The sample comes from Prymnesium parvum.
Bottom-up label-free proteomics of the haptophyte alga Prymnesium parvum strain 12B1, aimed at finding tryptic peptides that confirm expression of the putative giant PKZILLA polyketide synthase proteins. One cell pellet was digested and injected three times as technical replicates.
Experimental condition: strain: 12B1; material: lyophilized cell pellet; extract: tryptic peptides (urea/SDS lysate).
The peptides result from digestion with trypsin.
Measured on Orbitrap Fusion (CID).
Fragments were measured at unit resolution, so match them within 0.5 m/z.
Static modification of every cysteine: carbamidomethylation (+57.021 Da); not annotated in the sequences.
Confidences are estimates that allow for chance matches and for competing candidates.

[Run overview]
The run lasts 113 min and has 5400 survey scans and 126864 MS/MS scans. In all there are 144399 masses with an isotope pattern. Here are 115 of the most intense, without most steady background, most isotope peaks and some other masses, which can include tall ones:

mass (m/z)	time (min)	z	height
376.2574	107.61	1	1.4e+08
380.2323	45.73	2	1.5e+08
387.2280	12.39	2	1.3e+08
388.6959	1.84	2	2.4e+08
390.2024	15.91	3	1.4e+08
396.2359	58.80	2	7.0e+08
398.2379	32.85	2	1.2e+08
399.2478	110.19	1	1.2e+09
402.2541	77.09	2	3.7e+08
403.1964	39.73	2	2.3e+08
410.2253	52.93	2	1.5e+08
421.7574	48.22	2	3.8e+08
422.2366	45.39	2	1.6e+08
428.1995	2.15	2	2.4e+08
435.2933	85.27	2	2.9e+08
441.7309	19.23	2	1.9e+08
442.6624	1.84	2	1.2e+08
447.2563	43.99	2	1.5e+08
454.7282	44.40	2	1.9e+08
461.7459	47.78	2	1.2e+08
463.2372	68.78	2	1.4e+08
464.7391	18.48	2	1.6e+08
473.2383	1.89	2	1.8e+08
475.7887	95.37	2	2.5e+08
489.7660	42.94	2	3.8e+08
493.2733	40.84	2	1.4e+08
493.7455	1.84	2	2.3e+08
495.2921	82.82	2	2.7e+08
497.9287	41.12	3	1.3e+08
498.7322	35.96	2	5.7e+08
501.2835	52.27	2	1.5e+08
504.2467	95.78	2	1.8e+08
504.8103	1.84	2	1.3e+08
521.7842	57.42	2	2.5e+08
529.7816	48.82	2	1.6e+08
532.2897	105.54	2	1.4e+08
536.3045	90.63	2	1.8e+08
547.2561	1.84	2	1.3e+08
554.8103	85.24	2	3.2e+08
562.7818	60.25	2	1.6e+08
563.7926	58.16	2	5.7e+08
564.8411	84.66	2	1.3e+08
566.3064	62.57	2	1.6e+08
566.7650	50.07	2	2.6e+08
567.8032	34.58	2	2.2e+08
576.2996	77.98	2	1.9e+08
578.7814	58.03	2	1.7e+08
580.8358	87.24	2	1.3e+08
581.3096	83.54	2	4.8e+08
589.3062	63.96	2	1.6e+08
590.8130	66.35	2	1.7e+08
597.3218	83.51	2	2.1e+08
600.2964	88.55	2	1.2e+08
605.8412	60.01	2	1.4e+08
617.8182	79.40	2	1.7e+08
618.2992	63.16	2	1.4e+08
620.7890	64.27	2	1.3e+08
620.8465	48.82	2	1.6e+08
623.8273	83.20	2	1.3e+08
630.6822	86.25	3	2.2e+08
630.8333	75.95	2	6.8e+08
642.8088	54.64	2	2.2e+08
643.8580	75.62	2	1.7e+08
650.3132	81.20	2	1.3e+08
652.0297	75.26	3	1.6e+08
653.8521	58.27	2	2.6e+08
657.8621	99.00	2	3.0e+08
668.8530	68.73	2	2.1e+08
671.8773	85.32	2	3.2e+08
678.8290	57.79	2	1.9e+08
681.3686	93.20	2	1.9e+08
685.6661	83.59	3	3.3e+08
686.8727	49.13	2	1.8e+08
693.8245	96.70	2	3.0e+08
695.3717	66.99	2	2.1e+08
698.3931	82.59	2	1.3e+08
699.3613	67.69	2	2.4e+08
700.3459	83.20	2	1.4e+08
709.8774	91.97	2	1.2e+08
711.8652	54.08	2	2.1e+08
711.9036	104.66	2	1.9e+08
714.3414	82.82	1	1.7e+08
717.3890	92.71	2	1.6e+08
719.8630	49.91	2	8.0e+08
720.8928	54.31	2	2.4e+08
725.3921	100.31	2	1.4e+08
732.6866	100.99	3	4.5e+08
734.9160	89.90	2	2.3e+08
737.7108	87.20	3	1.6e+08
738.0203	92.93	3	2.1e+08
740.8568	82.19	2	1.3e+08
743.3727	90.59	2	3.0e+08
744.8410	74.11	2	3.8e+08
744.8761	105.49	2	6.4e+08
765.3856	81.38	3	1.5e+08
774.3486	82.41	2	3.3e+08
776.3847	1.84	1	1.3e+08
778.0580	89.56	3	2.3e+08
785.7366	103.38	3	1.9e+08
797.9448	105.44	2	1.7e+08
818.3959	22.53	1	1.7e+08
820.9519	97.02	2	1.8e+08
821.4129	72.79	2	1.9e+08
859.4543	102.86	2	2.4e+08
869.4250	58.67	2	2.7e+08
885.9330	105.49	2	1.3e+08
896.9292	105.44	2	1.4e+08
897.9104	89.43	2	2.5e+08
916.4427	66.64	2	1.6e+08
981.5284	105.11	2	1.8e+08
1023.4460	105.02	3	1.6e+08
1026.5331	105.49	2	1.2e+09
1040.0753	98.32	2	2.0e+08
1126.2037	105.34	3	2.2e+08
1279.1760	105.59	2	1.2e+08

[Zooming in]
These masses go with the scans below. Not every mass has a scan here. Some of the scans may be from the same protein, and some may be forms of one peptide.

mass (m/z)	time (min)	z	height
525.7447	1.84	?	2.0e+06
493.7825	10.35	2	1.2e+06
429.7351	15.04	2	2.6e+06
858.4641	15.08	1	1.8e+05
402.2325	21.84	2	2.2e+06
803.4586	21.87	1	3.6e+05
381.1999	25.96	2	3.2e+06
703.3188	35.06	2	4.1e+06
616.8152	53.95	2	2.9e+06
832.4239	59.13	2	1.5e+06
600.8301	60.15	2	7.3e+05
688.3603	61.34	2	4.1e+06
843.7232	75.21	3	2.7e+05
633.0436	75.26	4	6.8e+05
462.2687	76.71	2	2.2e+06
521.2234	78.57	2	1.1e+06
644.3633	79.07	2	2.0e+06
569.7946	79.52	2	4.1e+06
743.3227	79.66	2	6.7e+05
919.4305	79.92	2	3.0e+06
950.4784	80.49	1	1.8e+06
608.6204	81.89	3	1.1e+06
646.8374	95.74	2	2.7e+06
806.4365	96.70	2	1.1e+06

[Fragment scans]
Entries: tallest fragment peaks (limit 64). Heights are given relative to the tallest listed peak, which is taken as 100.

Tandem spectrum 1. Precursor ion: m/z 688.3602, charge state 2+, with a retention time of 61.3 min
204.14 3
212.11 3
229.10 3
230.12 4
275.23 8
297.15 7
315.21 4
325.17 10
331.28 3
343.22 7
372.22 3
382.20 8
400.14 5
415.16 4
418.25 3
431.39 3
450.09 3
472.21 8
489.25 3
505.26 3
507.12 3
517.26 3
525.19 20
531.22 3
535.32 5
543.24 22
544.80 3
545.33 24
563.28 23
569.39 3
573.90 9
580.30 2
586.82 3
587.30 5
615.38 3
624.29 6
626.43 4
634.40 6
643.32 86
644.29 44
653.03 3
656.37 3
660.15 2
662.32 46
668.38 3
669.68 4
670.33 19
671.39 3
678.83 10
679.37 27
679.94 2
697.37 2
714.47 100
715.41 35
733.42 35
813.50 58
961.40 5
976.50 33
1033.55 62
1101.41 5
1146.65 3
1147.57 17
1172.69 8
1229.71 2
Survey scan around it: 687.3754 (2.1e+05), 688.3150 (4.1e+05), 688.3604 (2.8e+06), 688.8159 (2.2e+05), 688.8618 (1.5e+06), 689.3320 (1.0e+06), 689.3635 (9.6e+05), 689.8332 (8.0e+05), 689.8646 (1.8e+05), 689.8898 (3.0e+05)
Match: GATIGYVAPDGVAGK - confident, 99%
Protein: Calmodulin (AB1Y20_001329, A0AB34KD48)
Annotated peaks: 204.14: y2, 275.23: y3, 431.39: y5, 643.32: y7, 714.47: y8, 813.50: y9, 976.50: y10, 1033.55: y11, 517.26: y11²⁺, 1146.65: y12, 573.90: y12²⁺, 230.12: b3, 343.22: b4, 400.14: b5, 563.28: b6, 662.32: b7, 733.42: b8, 1172.69: b13, 626.43: y7-NH3, 697.37: y8-NH3, 212.11: b3-H2O, 325.17: b4-H2O, 382.20: b5-H2O, 545.33: b6-H2O, 315.21: a4, 372.22: a5, 535.32: a6, 634.40: a7, 679.37: precursor-H2O²⁺, 644.29: y7 M+1, 715.41: y8 M+1

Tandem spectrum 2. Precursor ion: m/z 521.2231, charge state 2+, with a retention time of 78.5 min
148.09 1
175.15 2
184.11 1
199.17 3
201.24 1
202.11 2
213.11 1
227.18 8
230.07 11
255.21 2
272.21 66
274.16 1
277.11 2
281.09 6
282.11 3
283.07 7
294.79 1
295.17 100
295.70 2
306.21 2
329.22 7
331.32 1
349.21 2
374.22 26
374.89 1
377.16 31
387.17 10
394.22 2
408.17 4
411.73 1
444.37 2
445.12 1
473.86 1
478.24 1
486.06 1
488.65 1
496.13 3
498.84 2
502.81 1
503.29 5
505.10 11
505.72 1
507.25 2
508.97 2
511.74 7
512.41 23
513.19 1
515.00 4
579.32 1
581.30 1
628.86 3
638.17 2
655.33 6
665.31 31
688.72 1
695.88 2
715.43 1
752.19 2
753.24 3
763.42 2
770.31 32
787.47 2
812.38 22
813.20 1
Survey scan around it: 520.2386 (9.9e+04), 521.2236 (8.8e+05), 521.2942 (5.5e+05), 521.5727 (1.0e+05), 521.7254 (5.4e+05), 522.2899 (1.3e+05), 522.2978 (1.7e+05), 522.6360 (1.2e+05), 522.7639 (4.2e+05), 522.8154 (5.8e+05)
Match: NDFFMDPR - confident, 99%
Protein: Calmodulin (AB1Y20_001329, A0AB34KD48)
Annotated peaks: 272.21: y2, 387.17: y3, 665.31: y5, 812.38: y6, 230.07: b2, 377.16: b3, 655.33: b5, 770.31: b6, 507.25: b4-NH3, 753.24: b6-NH3, 349.21: a3, 496.13: a4, 512.41: precursor-H2O²⁺, 813.20: y6 M+1

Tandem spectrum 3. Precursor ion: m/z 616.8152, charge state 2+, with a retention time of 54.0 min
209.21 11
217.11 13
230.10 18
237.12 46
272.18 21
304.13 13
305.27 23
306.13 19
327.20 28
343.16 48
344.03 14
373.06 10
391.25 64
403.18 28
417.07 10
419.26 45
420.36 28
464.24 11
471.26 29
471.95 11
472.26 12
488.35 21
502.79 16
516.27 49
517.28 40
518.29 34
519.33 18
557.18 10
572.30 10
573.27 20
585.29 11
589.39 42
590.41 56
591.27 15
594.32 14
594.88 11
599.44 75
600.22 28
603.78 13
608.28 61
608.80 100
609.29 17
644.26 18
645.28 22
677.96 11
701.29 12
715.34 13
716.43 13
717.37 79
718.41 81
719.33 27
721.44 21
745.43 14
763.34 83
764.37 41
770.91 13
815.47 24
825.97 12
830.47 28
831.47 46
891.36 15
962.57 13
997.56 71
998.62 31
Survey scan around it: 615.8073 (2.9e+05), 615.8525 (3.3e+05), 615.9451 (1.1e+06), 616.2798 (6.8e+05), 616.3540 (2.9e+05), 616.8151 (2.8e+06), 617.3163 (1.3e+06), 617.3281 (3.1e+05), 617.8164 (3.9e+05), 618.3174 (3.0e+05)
Match: VGDMIQAVNGTK - confident, 99%
Protein: Calmodulin (AB1Y20_001329, A0AB34KD48)
Annotated peaks: 305.27: y3, 419.26: y4, 589.39: y6, 717.37: y7, 830.47: y8, 272.18: b3, 403.18: b4, 516.27: b5, 644.26: b6, 715.34: b7, 572.30: y6-NH3, 488.35: a5, 608.80: precursor-NH3²⁺

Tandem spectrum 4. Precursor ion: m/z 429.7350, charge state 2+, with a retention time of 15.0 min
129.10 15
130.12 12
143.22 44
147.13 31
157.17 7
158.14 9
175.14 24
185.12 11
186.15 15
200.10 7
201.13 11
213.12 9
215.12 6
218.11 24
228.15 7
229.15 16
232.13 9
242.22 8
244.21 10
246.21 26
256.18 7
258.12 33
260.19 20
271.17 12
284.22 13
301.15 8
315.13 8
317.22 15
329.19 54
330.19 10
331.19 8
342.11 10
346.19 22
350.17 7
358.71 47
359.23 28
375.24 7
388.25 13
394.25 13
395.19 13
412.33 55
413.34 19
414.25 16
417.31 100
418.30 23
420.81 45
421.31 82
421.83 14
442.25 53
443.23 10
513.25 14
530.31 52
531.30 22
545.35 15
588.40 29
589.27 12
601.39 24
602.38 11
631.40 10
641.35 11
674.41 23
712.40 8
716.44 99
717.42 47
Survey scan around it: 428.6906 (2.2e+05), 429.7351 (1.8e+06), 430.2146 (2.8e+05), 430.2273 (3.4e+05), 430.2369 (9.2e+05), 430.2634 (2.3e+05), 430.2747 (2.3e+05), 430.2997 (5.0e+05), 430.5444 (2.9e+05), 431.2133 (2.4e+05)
Match: AADAIAQAK - confident, 99%
Protein: Calmodulin (AB1Y20_001329, A0AB34KD48)
Annotated peaks: 147.13: y1, 218.11: y2, 346.19: y3, 417.31: y4, 530.31: y5, 601.39: y6, 716.44: y7, 358.71: y7²⁺, 394.25: y8²⁺, 143.22: b2, 258.12: b3, 329.19: b4, 442.25: b5, 513.25: b6, 641.35: b7, 712.40: b8, 129.10: y1-H2O, 200.10: y2-H2O, 201.13: y2-NH3, 301.15: a4 or y6²⁺, 420.81: precursor-H2O²⁺, 418.30: y4 M+1, 443.23: b5 M+1, 531.30: y5 M+1, 602.38: y6 M+1, 717.42: y7 M+1

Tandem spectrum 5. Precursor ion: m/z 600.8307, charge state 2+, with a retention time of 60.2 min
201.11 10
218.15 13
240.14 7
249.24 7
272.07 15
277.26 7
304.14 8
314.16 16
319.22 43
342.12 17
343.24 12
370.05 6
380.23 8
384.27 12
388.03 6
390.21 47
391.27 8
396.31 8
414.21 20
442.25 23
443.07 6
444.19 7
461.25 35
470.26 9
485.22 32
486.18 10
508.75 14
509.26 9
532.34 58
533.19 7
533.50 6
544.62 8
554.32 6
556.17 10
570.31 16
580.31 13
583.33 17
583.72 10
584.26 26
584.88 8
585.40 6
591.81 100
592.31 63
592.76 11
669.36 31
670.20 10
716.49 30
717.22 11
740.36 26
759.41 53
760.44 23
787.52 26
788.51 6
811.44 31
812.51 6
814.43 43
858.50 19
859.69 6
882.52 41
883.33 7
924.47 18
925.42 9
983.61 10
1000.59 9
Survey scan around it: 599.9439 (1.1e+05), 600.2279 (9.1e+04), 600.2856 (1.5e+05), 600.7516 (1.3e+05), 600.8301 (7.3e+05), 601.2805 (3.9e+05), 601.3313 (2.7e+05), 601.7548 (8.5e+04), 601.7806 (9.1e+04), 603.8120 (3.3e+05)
Match: AEAAAAIAAAATAK - confident, 99%
Protein: Calmodulin (AB1Y20_001329, A0AB34KD48)
Annotated peaks: 218.15: y2, 319.22: y3, 390.21: y4, 461.25: y5, 532.34: y6, 716.49: y8, 787.52: y9, 858.50: y10, 1000.59: y12, 201.11: b2, 272.07: b3, 414.21: b5, 485.22: b6, 669.36: b8, 740.36: b9, 811.44: b10, 882.52: b11, 983.61: b12, 444.19: y5-NH3, 396.31: b5-H2O, 580.31: b7-H2O, 570.31: a7, 591.81: precursor-H2O²⁺, 391.27: y4 M+1, 486.18: b6 M+1, 533.19: y6 M+1, 670.20: b8 M+1, 788.51: y9 M+1, 812.51: b10 M+1, 859.69: y10 M+1, 883.33: b11 M+1

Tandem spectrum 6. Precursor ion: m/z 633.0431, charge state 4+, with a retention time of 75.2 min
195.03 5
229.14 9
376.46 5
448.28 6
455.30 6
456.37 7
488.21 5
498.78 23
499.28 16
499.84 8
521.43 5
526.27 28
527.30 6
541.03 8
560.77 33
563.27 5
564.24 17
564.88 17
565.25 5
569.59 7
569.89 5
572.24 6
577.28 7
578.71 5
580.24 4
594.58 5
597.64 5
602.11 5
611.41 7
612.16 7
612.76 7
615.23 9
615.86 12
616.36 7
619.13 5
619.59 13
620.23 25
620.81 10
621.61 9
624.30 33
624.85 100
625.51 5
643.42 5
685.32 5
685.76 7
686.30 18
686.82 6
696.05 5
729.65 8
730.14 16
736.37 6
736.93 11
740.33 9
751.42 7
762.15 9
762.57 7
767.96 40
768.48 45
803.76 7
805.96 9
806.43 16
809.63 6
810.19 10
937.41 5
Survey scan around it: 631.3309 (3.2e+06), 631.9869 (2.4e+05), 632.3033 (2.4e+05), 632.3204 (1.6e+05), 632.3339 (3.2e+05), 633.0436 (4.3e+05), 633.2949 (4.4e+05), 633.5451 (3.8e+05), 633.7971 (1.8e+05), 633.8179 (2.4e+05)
Match: NNDTLHTDFTDQMSASPHAVLSK - confident, 99%
Protein: Calmodulin (AB1Y20_001329, A0AB34KD48)
Annotated peaks: 751.42: y7, 498.78: y10²⁺, 564.24: y11²⁺, 686.30: y13²⁺, 736.37: y14²⁺, 810.19: y15²⁺, 729.65: y20³⁺, 805.96: y22³⁺, 229.14: b2

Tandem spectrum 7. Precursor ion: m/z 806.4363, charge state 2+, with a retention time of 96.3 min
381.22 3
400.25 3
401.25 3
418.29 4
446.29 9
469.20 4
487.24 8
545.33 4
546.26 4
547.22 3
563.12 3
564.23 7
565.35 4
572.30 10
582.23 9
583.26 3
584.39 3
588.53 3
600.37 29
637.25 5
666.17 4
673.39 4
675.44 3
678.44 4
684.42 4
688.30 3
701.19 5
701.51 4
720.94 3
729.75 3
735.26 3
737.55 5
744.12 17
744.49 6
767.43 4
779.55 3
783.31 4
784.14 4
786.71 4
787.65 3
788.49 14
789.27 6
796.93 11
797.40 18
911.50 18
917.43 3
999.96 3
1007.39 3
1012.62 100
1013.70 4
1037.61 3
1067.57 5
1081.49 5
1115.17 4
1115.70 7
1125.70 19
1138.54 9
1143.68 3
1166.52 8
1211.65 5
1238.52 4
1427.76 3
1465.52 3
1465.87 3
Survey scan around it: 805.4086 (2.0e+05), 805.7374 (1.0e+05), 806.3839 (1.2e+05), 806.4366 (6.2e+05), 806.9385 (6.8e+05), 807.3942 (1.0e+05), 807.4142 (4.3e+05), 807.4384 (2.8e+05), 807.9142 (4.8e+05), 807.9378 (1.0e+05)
Match: SPSSQIPEGAIVWIK - confident, 99%
Protein: Calmodulin (AB1Y20_001329, A0AB34KD48)
Annotated peaks: 446.29: y3, 545.33: y4, 1012.62: y9, 1125.70: y10, 1427.76: y13, 487.24: b5, 600.37: b6, 1067.57: b11, 1166.52: b12, 1465.87: b14, 469.20: b5-H2O, 582.23: b6-H2O, 572.30: a6, 1138.54: a12, 797.40: precursor-H2O²⁺, 1013.70: y9 M+1

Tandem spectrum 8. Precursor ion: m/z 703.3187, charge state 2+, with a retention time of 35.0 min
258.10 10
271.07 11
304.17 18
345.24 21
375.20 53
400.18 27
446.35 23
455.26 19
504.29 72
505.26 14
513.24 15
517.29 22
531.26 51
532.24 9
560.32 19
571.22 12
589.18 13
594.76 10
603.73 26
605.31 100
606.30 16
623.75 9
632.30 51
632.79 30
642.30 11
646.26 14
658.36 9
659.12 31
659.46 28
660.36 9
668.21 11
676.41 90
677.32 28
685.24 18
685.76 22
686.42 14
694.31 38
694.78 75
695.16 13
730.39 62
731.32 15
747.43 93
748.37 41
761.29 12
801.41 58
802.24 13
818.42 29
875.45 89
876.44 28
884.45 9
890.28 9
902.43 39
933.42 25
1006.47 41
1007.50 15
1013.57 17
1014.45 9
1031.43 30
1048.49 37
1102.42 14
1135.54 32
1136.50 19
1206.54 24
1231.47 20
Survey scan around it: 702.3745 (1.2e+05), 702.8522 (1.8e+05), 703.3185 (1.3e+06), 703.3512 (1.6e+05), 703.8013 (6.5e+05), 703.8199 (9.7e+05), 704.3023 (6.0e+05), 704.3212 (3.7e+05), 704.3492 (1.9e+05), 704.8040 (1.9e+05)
Match: AAQEMQAATEAER - confident, 99%
Protein: Calmodulin (AB1Y20_001329, A0AB34KD48)
Annotated peaks: 304.17: y2, 375.20: y3, 504.29: y4, 605.31: y5, 676.41: y6, 747.43: y7, 875.45: y8, 1006.47: y9, 1135.54: y10, 632.30: y11²⁺, 271.07: b3, 400.18: b4, 531.26: b5, 730.39: b7, 801.41: b8, 902.43: b9, 1031.43: b10, 1102.42: b11, 1231.47: b12, 658.36: y6-H2O, 513.24: b5-H2O, 642.30: b6-NH3, 884.45: b9-H2O, 694.78: precursor-H2O²⁺, 505.26: y4 M+1, 532.24: b5 M+1, 606.30: y5 M+1, 677.32: y6 M+1, 731.32: b7 M+1, 748.37: y7 M+1, 802.24: b8 M+1, 876.44: y8 M+1, 1007.50: y9 M+1, 1136.50: y10 M+1

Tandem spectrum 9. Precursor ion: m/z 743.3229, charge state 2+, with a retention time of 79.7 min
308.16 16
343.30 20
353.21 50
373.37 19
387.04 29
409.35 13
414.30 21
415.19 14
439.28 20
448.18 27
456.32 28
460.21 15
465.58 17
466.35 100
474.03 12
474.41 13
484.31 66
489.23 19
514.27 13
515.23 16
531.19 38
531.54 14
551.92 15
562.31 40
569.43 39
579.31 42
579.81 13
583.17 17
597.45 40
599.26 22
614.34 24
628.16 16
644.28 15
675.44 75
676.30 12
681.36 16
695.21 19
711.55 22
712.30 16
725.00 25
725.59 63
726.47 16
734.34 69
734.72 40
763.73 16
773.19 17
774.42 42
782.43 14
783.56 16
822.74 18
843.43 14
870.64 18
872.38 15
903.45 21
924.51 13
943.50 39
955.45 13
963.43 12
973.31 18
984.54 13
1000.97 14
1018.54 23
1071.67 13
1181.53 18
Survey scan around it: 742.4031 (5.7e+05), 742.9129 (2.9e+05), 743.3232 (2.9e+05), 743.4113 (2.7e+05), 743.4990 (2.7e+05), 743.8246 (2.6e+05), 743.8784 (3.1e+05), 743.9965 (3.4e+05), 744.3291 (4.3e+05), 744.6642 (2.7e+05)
Match: CGSYDEVINCIR - confident, 99%
Protein: Calmodulin (AB1Y20_001329, A0AB34KD48)
Annotated peaks: 448.18: y3, 562.31: y4, 675.44: y5, 774.42: y6, 903.45: y7, 1018.54: y8, 1181.53: y9, 583.17: b5, 712.30: b6, 924.51: b8, 734.34: precursor-H2O²⁺, 676.30: y5 M+1

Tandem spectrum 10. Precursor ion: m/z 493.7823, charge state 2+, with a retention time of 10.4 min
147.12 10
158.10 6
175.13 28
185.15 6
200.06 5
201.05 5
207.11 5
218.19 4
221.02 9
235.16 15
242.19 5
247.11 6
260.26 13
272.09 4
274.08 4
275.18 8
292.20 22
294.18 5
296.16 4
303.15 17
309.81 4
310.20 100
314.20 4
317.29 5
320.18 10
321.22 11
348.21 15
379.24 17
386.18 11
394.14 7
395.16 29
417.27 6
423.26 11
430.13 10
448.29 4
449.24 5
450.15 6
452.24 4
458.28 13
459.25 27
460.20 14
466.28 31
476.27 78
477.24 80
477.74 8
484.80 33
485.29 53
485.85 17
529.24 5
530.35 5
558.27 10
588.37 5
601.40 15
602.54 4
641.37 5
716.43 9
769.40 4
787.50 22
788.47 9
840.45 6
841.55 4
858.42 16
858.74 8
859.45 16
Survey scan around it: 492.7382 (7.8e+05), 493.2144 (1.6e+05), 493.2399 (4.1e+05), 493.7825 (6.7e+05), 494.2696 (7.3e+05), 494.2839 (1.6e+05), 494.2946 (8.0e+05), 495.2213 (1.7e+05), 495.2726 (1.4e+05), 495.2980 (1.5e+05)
Relative to scan 4, the neutral mass is about 128.09 Da heavier. Shared peaks include that scan's y1, y2, y4, y5, y6 and y7. Shifted by that mass: that scan's b3 to 386.18 (b4 here), b6 to 641.37 (b7 here).
Match: KAADAIAQAK - confident, 99%
Protein: Calmodulin (AB1Y20_001329, A0AB34KD48)
Annotated peaks: 147.12: y1, 218.19: y2, 417.27: y4, 530.35: y5, 601.40: y6, 716.43: y7, 787.50: y8, 858.42: y9, 386.18: b4, 641.37: b7, 484.80: precursor-H2O²⁺, 602.54: y6 M+1, 788.47: y8 M+1

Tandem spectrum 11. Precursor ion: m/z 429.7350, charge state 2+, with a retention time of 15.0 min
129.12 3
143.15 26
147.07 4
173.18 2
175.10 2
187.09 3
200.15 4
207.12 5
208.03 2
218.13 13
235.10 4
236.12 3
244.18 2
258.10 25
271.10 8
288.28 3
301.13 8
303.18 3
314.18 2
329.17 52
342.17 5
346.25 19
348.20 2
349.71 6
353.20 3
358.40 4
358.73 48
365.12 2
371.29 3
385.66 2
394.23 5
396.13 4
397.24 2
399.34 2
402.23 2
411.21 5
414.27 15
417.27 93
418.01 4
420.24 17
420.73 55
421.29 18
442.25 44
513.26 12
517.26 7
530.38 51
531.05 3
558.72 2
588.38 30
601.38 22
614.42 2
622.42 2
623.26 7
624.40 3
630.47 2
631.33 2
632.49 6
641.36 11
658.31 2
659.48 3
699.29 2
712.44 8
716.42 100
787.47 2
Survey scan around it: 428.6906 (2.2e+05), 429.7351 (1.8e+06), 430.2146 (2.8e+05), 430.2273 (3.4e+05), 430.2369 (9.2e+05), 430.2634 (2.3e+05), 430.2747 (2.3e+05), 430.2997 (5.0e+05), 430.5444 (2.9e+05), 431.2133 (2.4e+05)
Same precursor as scan 4 and at about the same time. Recurring here: that scan's y2, y3, y4, y5, y6, y7, y7²⁺ and y8²⁺.
Match: AADAIAQAK - confident, 99%
Protein: Calmodulin (AB1Y20_001329, A0AB34KD48)
Annotated peaks: 147.07: y1, 218.13: y2, 346.25: y3, 417.27: y4, 530.38: y5, 601.38: y6, 716.42: y7, 358.73: y7²⁺, 787.47: y8, 394.23: y8²⁺, 143.15: b2, 258.10: b3, 329.17: b4, 442.25: b5, 513.26: b6, 641.36: b7, 712.44: b8, 129.12: y1-H2O, 200.15: y2-H2O, 623.26: b7-H2O, 414.27: a5, 301.13: a4 or y6²⁺, 420.73: precursor-H2O²⁺

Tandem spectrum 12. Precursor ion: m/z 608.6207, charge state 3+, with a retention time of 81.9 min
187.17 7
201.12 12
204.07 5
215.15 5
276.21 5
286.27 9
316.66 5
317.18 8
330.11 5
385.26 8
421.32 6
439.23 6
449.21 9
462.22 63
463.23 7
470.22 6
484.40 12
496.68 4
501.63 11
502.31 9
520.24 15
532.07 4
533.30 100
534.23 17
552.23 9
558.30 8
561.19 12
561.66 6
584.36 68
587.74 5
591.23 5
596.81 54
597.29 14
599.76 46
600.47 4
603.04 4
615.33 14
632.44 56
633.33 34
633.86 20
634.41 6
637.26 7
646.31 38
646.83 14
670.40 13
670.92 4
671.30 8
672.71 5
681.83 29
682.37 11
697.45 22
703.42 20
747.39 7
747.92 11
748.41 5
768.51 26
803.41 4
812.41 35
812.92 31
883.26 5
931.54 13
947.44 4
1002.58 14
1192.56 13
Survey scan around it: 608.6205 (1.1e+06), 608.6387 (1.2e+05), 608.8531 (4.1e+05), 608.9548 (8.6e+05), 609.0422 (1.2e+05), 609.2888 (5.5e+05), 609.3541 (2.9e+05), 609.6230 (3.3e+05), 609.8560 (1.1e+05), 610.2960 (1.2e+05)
Match: AEEDLYRDEAVAWTR - confident, 99%
Protein: Calmodulin (AB1Y20_001329, A0AB34KD48)
Annotated peaks: 276.21: y2, 462.22: y3, 533.30: y4, 632.44: y5, 316.66: y5²⁺, 703.42: y6, 947.44: y8, 633.86: y10²⁺, 747.92: y12²⁺, 812.41: y13²⁺, 201.12: b2, 330.11: b3, 558.30: b5, 439.23: b7²⁺, 496.68: b8²⁺, 561.19: b9²⁺, 1192.56: b10, 596.81: b10²⁺, 646.31: b11²⁺, 615.33: y5-NH3, 803.41: y13-H2O²⁺, 587.74: b10-H2O²⁺, 552.23: y9²⁺ or b9-H2O²⁺, 463.23: y3 M+1, 534.23: y4 M+1

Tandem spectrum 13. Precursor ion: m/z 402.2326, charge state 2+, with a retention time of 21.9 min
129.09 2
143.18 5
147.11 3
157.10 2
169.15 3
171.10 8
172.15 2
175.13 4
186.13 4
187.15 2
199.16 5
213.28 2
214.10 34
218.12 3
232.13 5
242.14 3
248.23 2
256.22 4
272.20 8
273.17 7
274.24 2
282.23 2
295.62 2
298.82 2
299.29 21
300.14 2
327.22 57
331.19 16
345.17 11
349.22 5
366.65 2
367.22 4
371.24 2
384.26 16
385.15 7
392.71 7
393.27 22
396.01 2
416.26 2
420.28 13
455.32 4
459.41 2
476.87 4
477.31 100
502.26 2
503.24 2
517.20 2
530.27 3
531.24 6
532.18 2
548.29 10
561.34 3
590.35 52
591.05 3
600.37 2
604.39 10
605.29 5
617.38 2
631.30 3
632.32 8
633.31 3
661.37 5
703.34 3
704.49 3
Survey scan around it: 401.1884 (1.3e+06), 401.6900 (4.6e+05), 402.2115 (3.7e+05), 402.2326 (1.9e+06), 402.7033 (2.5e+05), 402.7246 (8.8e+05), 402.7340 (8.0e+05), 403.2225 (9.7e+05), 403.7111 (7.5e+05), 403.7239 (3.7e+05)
Match: GGVLGATTK - confident, 99%
Protein: Calmodulin (AB1Y20_001329, A0AB34KD48)
Annotated peaks: 147.11: y1, 248.23: y2, 349.22: y3, 420.28: y4, 477.31: y5, 590.35: y6, 345.17: y7²⁺, 214.10: b3, 327.22: b4, 384.26: b5, 455.32: b6, 331.19: y3-H2O, 186.13: a3, 393.27: precursor-H2O²⁺

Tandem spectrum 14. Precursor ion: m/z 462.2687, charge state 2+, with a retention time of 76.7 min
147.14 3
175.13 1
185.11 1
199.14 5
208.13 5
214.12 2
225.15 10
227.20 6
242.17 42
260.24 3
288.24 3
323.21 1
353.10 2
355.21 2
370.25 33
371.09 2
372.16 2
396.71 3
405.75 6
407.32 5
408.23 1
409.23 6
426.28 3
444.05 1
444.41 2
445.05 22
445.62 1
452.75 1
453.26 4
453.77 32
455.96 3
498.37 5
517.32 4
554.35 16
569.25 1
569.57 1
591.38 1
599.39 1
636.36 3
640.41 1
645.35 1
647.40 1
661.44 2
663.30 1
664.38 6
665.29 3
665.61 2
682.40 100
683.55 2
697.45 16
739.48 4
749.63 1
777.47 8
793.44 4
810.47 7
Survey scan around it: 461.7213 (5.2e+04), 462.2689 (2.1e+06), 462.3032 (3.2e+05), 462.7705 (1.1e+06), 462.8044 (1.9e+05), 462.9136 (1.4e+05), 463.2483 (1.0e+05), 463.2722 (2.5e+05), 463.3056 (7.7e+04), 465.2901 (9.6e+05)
Match: LQQFFLK - confident, 99%
Protein: Calmodulin (AB1Y20_001329, A0AB34KD48)
Annotated peaks: 147.14: y1, 260.24: y2, 407.32: y3, 554.35: y4, 682.40: y5, 810.47: y6, 405.75: y6²⁺, 242.17: b2, 370.25: b3, 517.32: b4, 664.38: b5, 777.47: b6, 793.44: y6-NH3, 225.15: b2-NH3, 636.36: a5, 453.26: precursor-H2O²⁺, 371.09: b3 M+1, 408.23: y3 M+1, 665.29: b5 M+1, 683.55: y5 M+1

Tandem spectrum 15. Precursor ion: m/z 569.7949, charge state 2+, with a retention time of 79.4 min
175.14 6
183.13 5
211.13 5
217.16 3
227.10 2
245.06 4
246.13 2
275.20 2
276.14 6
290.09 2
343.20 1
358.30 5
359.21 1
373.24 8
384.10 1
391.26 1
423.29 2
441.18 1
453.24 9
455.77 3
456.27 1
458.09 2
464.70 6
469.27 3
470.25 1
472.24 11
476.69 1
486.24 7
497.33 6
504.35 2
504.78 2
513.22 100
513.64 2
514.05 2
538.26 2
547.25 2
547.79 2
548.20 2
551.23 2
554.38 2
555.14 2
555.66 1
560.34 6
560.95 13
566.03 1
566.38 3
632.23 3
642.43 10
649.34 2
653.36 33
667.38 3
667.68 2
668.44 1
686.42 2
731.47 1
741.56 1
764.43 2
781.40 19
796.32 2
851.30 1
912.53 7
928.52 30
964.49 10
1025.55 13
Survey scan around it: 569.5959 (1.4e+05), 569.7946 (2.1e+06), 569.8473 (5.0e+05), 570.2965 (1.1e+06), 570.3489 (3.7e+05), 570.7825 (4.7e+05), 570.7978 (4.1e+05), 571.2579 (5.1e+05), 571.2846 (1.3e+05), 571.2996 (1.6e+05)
Match: IPFQSIYDR - confident, 99%
Protein: Calmodulin (AB1Y20_001329, A0AB34KD48)
Annotated peaks: 175.14: y1, 290.09: y2, 453.24: y3, 566.38: y4, 653.36: y5, 781.40: y6, 928.52: y7, 464.70: y7²⁺, 1025.55: y8, 513.22: y8²⁺, 211.13: b2, 358.30: b3, 486.24: b4, 686.42: b6, 964.49: b8, 455.77: y7-H2O²⁺, 469.27: b4-NH3, 183.13: a2, 560.95: precursor-H2O²⁺, 359.21: b3 M+1

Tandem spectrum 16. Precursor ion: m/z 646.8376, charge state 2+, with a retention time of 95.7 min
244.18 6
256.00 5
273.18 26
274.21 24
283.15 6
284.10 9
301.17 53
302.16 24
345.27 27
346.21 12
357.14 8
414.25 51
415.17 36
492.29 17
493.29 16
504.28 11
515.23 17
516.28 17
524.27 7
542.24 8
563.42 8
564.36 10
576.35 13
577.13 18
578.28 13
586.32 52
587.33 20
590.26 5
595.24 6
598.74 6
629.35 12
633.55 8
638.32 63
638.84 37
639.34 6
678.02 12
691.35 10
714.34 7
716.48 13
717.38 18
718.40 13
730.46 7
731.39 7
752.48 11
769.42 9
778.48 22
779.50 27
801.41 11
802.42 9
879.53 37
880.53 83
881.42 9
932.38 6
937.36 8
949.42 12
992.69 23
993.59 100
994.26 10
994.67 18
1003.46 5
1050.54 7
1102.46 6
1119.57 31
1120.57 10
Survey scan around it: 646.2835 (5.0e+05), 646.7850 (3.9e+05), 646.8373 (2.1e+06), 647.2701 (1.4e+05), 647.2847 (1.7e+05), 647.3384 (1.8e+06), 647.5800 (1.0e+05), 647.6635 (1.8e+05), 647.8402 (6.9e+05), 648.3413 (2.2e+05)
Match: NWLTSQAFAVR - confident, 99%
Protein: Calmodulin (AB1Y20_001329, A0AB34KD48)
Annotated peaks: 274.21: y2, 345.27: y3, 492.29: y4, 563.42: y5, 691.35: y6, 778.48: y7, 879.53: y8, 992.69: y9, 301.17: b2, 414.25: b3, 515.23: b4, 730.46: b6, 801.41: b7, 283.15: b2-H2O, 284.10: b2-NH3, 273.18: a2, 638.32: precursor-H2O²⁺

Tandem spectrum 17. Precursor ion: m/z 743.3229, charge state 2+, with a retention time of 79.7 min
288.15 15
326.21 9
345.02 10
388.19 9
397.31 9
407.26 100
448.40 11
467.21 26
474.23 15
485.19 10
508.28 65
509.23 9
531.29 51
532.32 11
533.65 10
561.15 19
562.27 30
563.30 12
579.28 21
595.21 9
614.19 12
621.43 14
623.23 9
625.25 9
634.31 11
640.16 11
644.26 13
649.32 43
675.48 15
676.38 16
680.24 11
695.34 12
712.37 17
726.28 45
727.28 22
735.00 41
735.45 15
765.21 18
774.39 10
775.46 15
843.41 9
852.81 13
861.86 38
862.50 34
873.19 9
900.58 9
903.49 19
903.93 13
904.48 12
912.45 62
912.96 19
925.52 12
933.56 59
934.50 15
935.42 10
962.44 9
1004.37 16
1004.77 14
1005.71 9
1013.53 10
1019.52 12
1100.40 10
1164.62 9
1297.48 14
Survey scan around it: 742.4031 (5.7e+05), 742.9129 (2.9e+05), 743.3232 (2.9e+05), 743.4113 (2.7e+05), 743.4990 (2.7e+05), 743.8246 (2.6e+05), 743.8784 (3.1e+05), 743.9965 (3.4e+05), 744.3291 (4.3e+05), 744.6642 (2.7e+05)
The same precursor as scan 9 and at about the same time. The peaks in common include scan 9's b6, y3, y4, y5, y6 and y7.
Match: CGSYDEVINCIR - fairly confident, 90%
Protein: Calmodulin (AB1Y20_001329, A0AB34KD48)
Annotated peaks: 288.15: y2, 448.40: y3, 562.27: y4, 675.48: y5, 774.39: y6, 903.49: y7, 712.37: b6, 563.30: y4 M+1

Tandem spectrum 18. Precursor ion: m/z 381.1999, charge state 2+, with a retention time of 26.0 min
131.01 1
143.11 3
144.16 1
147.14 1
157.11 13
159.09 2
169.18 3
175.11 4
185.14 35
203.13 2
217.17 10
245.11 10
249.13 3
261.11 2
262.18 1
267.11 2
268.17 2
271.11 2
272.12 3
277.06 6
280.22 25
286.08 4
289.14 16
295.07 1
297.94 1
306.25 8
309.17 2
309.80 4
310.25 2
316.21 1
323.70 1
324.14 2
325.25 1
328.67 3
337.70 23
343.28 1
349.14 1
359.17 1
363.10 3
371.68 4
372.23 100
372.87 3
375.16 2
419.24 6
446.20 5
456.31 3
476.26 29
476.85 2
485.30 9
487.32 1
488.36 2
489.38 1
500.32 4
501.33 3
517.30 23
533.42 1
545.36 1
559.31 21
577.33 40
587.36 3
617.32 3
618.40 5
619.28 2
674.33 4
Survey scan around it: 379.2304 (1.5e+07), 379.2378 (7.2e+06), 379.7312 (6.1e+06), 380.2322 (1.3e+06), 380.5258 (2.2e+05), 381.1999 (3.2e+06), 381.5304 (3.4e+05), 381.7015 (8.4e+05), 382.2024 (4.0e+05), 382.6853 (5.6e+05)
Match: SPTGIMR - confident, 99%
Protein: Calmodulin (AB1Y20_001329, A0AB34KD48)
Annotated peaks: 175.11: y1, 306.25: y2, 419.24: y3, 476.26: y4, 577.33: y5, 674.33: y6, 337.70: y6²⁺, 185.14: b2, 286.08: b3, 456.31: b5, 587.36: b6, 280.22: y5-H2O²⁺, 157.11: a2 or y1-H2O, 289.14: y2-NH3 or y5²⁺, 559.31: y5-H2O or a6, 372.23: precursor-H2O²⁺

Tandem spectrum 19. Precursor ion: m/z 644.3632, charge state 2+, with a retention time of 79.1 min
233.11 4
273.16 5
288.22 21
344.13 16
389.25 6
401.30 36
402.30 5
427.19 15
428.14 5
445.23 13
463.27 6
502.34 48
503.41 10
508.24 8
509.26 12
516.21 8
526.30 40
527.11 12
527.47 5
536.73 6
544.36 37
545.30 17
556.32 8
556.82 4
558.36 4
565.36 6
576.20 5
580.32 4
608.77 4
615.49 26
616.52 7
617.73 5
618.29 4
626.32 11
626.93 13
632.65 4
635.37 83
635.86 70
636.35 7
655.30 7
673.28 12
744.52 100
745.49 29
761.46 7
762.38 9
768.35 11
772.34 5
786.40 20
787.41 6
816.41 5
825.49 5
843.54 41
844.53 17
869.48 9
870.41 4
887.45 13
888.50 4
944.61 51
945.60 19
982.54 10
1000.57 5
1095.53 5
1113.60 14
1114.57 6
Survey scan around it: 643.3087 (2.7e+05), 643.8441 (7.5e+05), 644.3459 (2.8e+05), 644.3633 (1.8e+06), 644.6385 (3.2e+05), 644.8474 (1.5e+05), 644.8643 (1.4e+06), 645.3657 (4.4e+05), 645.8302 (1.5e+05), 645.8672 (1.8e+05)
Match: ASGQTVELTLIR - confident, 99%
Protein: Calmodulin (AB1Y20_001329, A0AB34KD48)
Annotated peaks: 288.22: y2, 401.30: y3, 502.34: y4, 615.49: y5, 744.52: y6, 843.54: y7, 944.61: y8, 565.36: y10²⁺, 344.13: b4, 445.23: b5, 544.36: b6, 673.28: b7, 786.40: b8, 887.45: b9, 1000.57: b10, 1113.60: b11, 825.49: y7-H2O, 556.32: y10-H2O²⁺, 427.19: b5-H2O, 526.30: b6-H2O, 655.30: b7-H2O, 768.35: b8-H2O, 869.48: b9-H2O, 982.54: b10-H2O, 1095.53: b11-H2O, 635.37: precursor-H2O²⁺, 402.30: y3 M+1, 503.41: y4 M+1, 527.11: b6-H2O M+1, 545.30: b6 M+1, 616.52: y5 M+1, 745.49: y6 M+1, 787.41: b8 M+1, 844.53: y7 M+1, 888.50: b9 M+1, 945.60: y8 M+1, 1114.57: b11 M+1

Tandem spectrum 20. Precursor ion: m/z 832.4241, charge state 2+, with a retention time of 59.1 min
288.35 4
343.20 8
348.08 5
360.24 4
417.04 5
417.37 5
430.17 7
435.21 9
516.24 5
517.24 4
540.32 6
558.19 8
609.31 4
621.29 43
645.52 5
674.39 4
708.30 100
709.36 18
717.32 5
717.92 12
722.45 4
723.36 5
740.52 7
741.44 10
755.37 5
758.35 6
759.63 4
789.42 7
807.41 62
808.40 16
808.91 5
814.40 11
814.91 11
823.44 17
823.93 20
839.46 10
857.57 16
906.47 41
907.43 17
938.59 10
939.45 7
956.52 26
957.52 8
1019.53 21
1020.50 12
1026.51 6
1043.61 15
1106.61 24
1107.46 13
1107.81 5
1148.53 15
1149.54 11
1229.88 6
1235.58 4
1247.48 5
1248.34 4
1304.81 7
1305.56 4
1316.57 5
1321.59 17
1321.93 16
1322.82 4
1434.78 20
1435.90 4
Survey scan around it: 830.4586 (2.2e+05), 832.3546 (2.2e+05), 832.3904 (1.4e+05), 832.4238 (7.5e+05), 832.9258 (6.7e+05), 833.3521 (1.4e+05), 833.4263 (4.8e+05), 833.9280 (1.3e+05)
Match: TQLSQSLVVSGESGSGK - confident, 99%
Protein: Calmodulin (AB1Y20_001329, A0AB34KD48)
Annotated peaks: 348.08: y4, 435.21: y5, 621.29: y7, 708.30: y8, 807.41: y9, 906.47: y10, 1019.53: y11, 1106.61: y12, 1321.59: y14, 1434.78: y15, 717.92: y15²⁺, 343.20: b3, 430.17: b4, 558.19: b5, 758.35: b7, 857.57: b8, 956.52: b9, 1043.61: b10, 1316.57: b13, 417.37: y5-H2O, 789.42: y9-H2O, 540.32: b5-H2O, 740.52: b7-H2O, 741.44: b7-NH3, 839.46: b8-H2O, 938.59: b9-H2O, 1026.51: b10-NH3, 823.44: precursor-H2O²⁺, 709.36: y8 M+1, 808.40: y9 M+1, 907.43: y10 M+1, 957.52: b9 M+1, 1020.50: y11 M+1, 1107.46: y12 M+1, 1435.90: y15 M+1

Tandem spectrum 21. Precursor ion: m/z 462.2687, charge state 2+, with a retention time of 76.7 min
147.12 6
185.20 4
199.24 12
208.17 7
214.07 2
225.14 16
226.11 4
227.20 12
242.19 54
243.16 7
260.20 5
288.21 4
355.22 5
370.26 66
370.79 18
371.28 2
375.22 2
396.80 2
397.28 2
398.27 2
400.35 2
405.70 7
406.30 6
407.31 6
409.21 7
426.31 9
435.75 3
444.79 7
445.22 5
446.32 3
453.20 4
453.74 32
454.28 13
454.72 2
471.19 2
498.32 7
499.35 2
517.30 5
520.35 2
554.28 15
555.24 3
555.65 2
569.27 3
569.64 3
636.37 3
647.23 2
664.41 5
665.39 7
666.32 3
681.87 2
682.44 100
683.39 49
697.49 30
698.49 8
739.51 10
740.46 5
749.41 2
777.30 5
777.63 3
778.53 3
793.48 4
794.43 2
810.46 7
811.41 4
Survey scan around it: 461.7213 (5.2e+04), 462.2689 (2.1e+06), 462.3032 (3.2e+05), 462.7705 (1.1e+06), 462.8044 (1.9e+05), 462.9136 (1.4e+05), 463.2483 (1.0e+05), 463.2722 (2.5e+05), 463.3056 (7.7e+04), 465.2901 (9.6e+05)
The same precursor as scan 14 and at about the same time. The peaks in common include that scan's b4, b5, y1, y2, y3, y4, y5 and y6.
Match: LQQFFLK - confident, 99%
Protein: Calmodulin (AB1Y20_001329, A0AB34KD48)
Annotated peaks: 147.12: y1, 260.20: y2, 407.31: y3, 554.28: y4, 682.44: y5, 810.46: y6, 242.19: b2, 370.26: b3, 517.30: b4, 664.41: b5, 665.39: y5-NH3, 793.48: y6-NH3, 225.14: b2-NH3, 636.37: a5, 453.74: precursor-H2O²⁺, 555.24: y4 M+1, 666.32: y5-NH3 M+1, 683.39: y5 M+1, 794.43: y6-NH3 M+1, 811.41: y6 M+1

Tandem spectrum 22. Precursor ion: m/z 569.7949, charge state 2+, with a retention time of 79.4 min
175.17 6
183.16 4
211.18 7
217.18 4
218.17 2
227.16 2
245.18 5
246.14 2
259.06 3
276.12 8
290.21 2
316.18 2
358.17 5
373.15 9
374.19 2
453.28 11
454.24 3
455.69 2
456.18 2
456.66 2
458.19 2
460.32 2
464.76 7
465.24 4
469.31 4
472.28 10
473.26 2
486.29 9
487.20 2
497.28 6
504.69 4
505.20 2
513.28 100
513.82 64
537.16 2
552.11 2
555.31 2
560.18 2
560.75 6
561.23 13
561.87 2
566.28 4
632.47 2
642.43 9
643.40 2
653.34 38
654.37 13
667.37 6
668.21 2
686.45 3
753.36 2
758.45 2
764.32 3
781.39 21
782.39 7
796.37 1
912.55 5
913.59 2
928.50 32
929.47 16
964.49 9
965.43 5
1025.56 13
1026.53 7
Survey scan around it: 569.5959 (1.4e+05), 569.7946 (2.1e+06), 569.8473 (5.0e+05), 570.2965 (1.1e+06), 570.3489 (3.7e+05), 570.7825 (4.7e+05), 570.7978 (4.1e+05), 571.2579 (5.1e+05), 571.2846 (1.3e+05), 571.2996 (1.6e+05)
The same precursor as scan 15 and at about the same time. Recurring here: that scan's y3, y4, y5, y6, y7, y7²⁺, y8 and y8²⁺.
Match: IPFQSIYDR - confident, 99%
Protein: Calmodulin (AB1Y20_001329, A0AB34KD48)
Annotated peaks: 175.17: y1, 290.21: y2, 453.28: y3, 566.28: y4, 653.34: y5, 781.39: y6, 928.50: y7, 464.76: y7²⁺, 1025.56: y8, 513.28: y8²⁺, 211.18: b2, 358.17: b3, 486.29: b4, 686.45: b6, 964.49: b8, 764.32: y6-NH3, 469.31: b4-NH3, 555.31: b5-H2O, 183.16: a2, 454.24: y3 M+1, 487.20: b4 M+1, 654.37: y5 M+1, 782.39: y6 M+1, 929.47: y7 M+1, 965.43: b8 M+1, 1026.53: y8 M+1

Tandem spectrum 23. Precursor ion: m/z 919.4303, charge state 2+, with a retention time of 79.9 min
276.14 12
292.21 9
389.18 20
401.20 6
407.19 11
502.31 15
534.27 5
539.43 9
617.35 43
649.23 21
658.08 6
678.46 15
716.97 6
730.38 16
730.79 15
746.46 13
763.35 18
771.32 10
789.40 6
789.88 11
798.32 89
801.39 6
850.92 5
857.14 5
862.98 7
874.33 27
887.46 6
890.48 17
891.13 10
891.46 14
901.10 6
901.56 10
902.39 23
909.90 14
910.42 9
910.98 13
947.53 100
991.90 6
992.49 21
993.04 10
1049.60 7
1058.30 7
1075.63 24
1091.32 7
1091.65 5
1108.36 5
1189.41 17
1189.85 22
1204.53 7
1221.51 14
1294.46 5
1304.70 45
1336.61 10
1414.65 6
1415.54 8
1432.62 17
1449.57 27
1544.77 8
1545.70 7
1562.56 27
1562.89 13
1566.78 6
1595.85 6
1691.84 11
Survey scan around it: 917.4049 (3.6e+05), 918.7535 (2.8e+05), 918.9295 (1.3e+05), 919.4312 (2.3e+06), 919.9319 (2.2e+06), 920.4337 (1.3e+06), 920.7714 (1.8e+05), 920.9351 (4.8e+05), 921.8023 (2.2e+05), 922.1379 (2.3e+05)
Match: IEYQDNQGCIDLIEK - confident, 99%
Protein: Calmodulin (AB1Y20_001329, A0AB34KD48)
Annotated peaks: 276.14: y2, 389.18: y3, 502.31: y4, 617.35: y5, 730.38: y6, 890.48: y7, 947.53: y8, 1075.63: y9, 1189.41: y10, 1304.70: y11, 1432.62: y12, 716.97: y12²⁺, 1595.85: y13, 798.32: y13²⁺, 862.98: y14²⁺, 534.27: b4, 649.23: b5, 763.35: b6, 891.13: b7, 1108.36: b9, 1221.51: b10, 1336.61: b11, 1449.57: b12, 1562.56: b13, 1691.84: b14, 1414.65: y12-H2O, 1415.54: y12-NH3, 789.40: y13-H2O²⁺, 746.46: b6-NH3, 874.33: b7-NH3, 1091.32: b9-NH3, 1204.53: b10-NH3, 1544.77: b13-H2O, 910.42: precursor-H2O²⁺

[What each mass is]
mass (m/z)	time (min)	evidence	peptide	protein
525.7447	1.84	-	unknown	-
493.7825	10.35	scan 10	KAADAIAQAK	Calmodulin (A0AB34KD48)
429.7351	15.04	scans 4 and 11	AADAIAQAK	Calmodulin (A0AB34KD48)
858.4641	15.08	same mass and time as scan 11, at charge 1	AADAIAQAK	Calmodulin (A0AB34KD48)
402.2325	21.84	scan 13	GGVLGATTK	Calmodulin (A0AB34KD48)
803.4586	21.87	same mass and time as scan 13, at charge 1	GGVLGATTK	Calmodulin (A0AB34KD48)
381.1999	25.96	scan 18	SPTGIMR	Calmodulin (A0AB34KD48)
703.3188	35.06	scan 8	AAQEMQAATEAER	Calmodulin (A0AB34KD48)
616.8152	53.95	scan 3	VGDMIQAVNGTK	Calmodulin (A0AB34KD48)
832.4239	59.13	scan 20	TQLSQSLVVSGESGSGK	Calmodulin (A0AB34KD48)
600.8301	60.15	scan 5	AEAAAAIAAAATAK	Calmodulin (A0AB34KD48)
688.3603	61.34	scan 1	GATIGYVAPDGVAGK	Calmodulin (A0AB34KD48)
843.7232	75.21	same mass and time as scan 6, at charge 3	NNDTLHTDFTDQMSASPHAVLSK	Calmodulin (A0AB34KD48)
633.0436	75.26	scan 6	NNDTLHTDFTDQMSASPHAVLSK	Calmodulin (A0AB34KD48)
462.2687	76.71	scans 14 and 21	LQQFFLK	Calmodulin (A0AB34KD48)
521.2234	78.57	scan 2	NDFFMDPR	Calmodulin (A0AB34KD48)
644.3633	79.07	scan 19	ASGQTVELTLIR	Calmodulin (A0AB34KD48)
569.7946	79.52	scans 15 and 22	IPFQSIYDR	Calmodulin (A0AB34KD48)
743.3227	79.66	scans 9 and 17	CGSYDEVINCIR	Calmodulin (A0AB34KD48)
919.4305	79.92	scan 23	IEYQDNQGCIDLIEK	Calmodulin (A0AB34KD48)
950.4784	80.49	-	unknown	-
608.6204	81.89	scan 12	AEEDLYRDEAVAWTR	Calmodulin (A0AB34KD48)
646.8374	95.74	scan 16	NWLTSQAFAVR	Calmodulin (A0AB34KD48)
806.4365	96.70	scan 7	SPSSQIPEGAIVWIK	Calmodulin (A0AB34KD48)

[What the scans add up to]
- Scans 1, 2, 3, 4, 5, 6, 7, 8, 9, 10, 11, 12, 13, 14, 15, 16, 17, 18, 19, 20, 21, 22 and 23: 19 peptides of Calmodulin (AB1Y20_001329, A0AB34KD48). These scans cover residues 2-16, 148-164, 228-236, 455-461, 466-502, 533-540, 546-556, 573-595, 678-686, 846-855, 863-889, 955-969 and 975-1010 of its 1949 residues.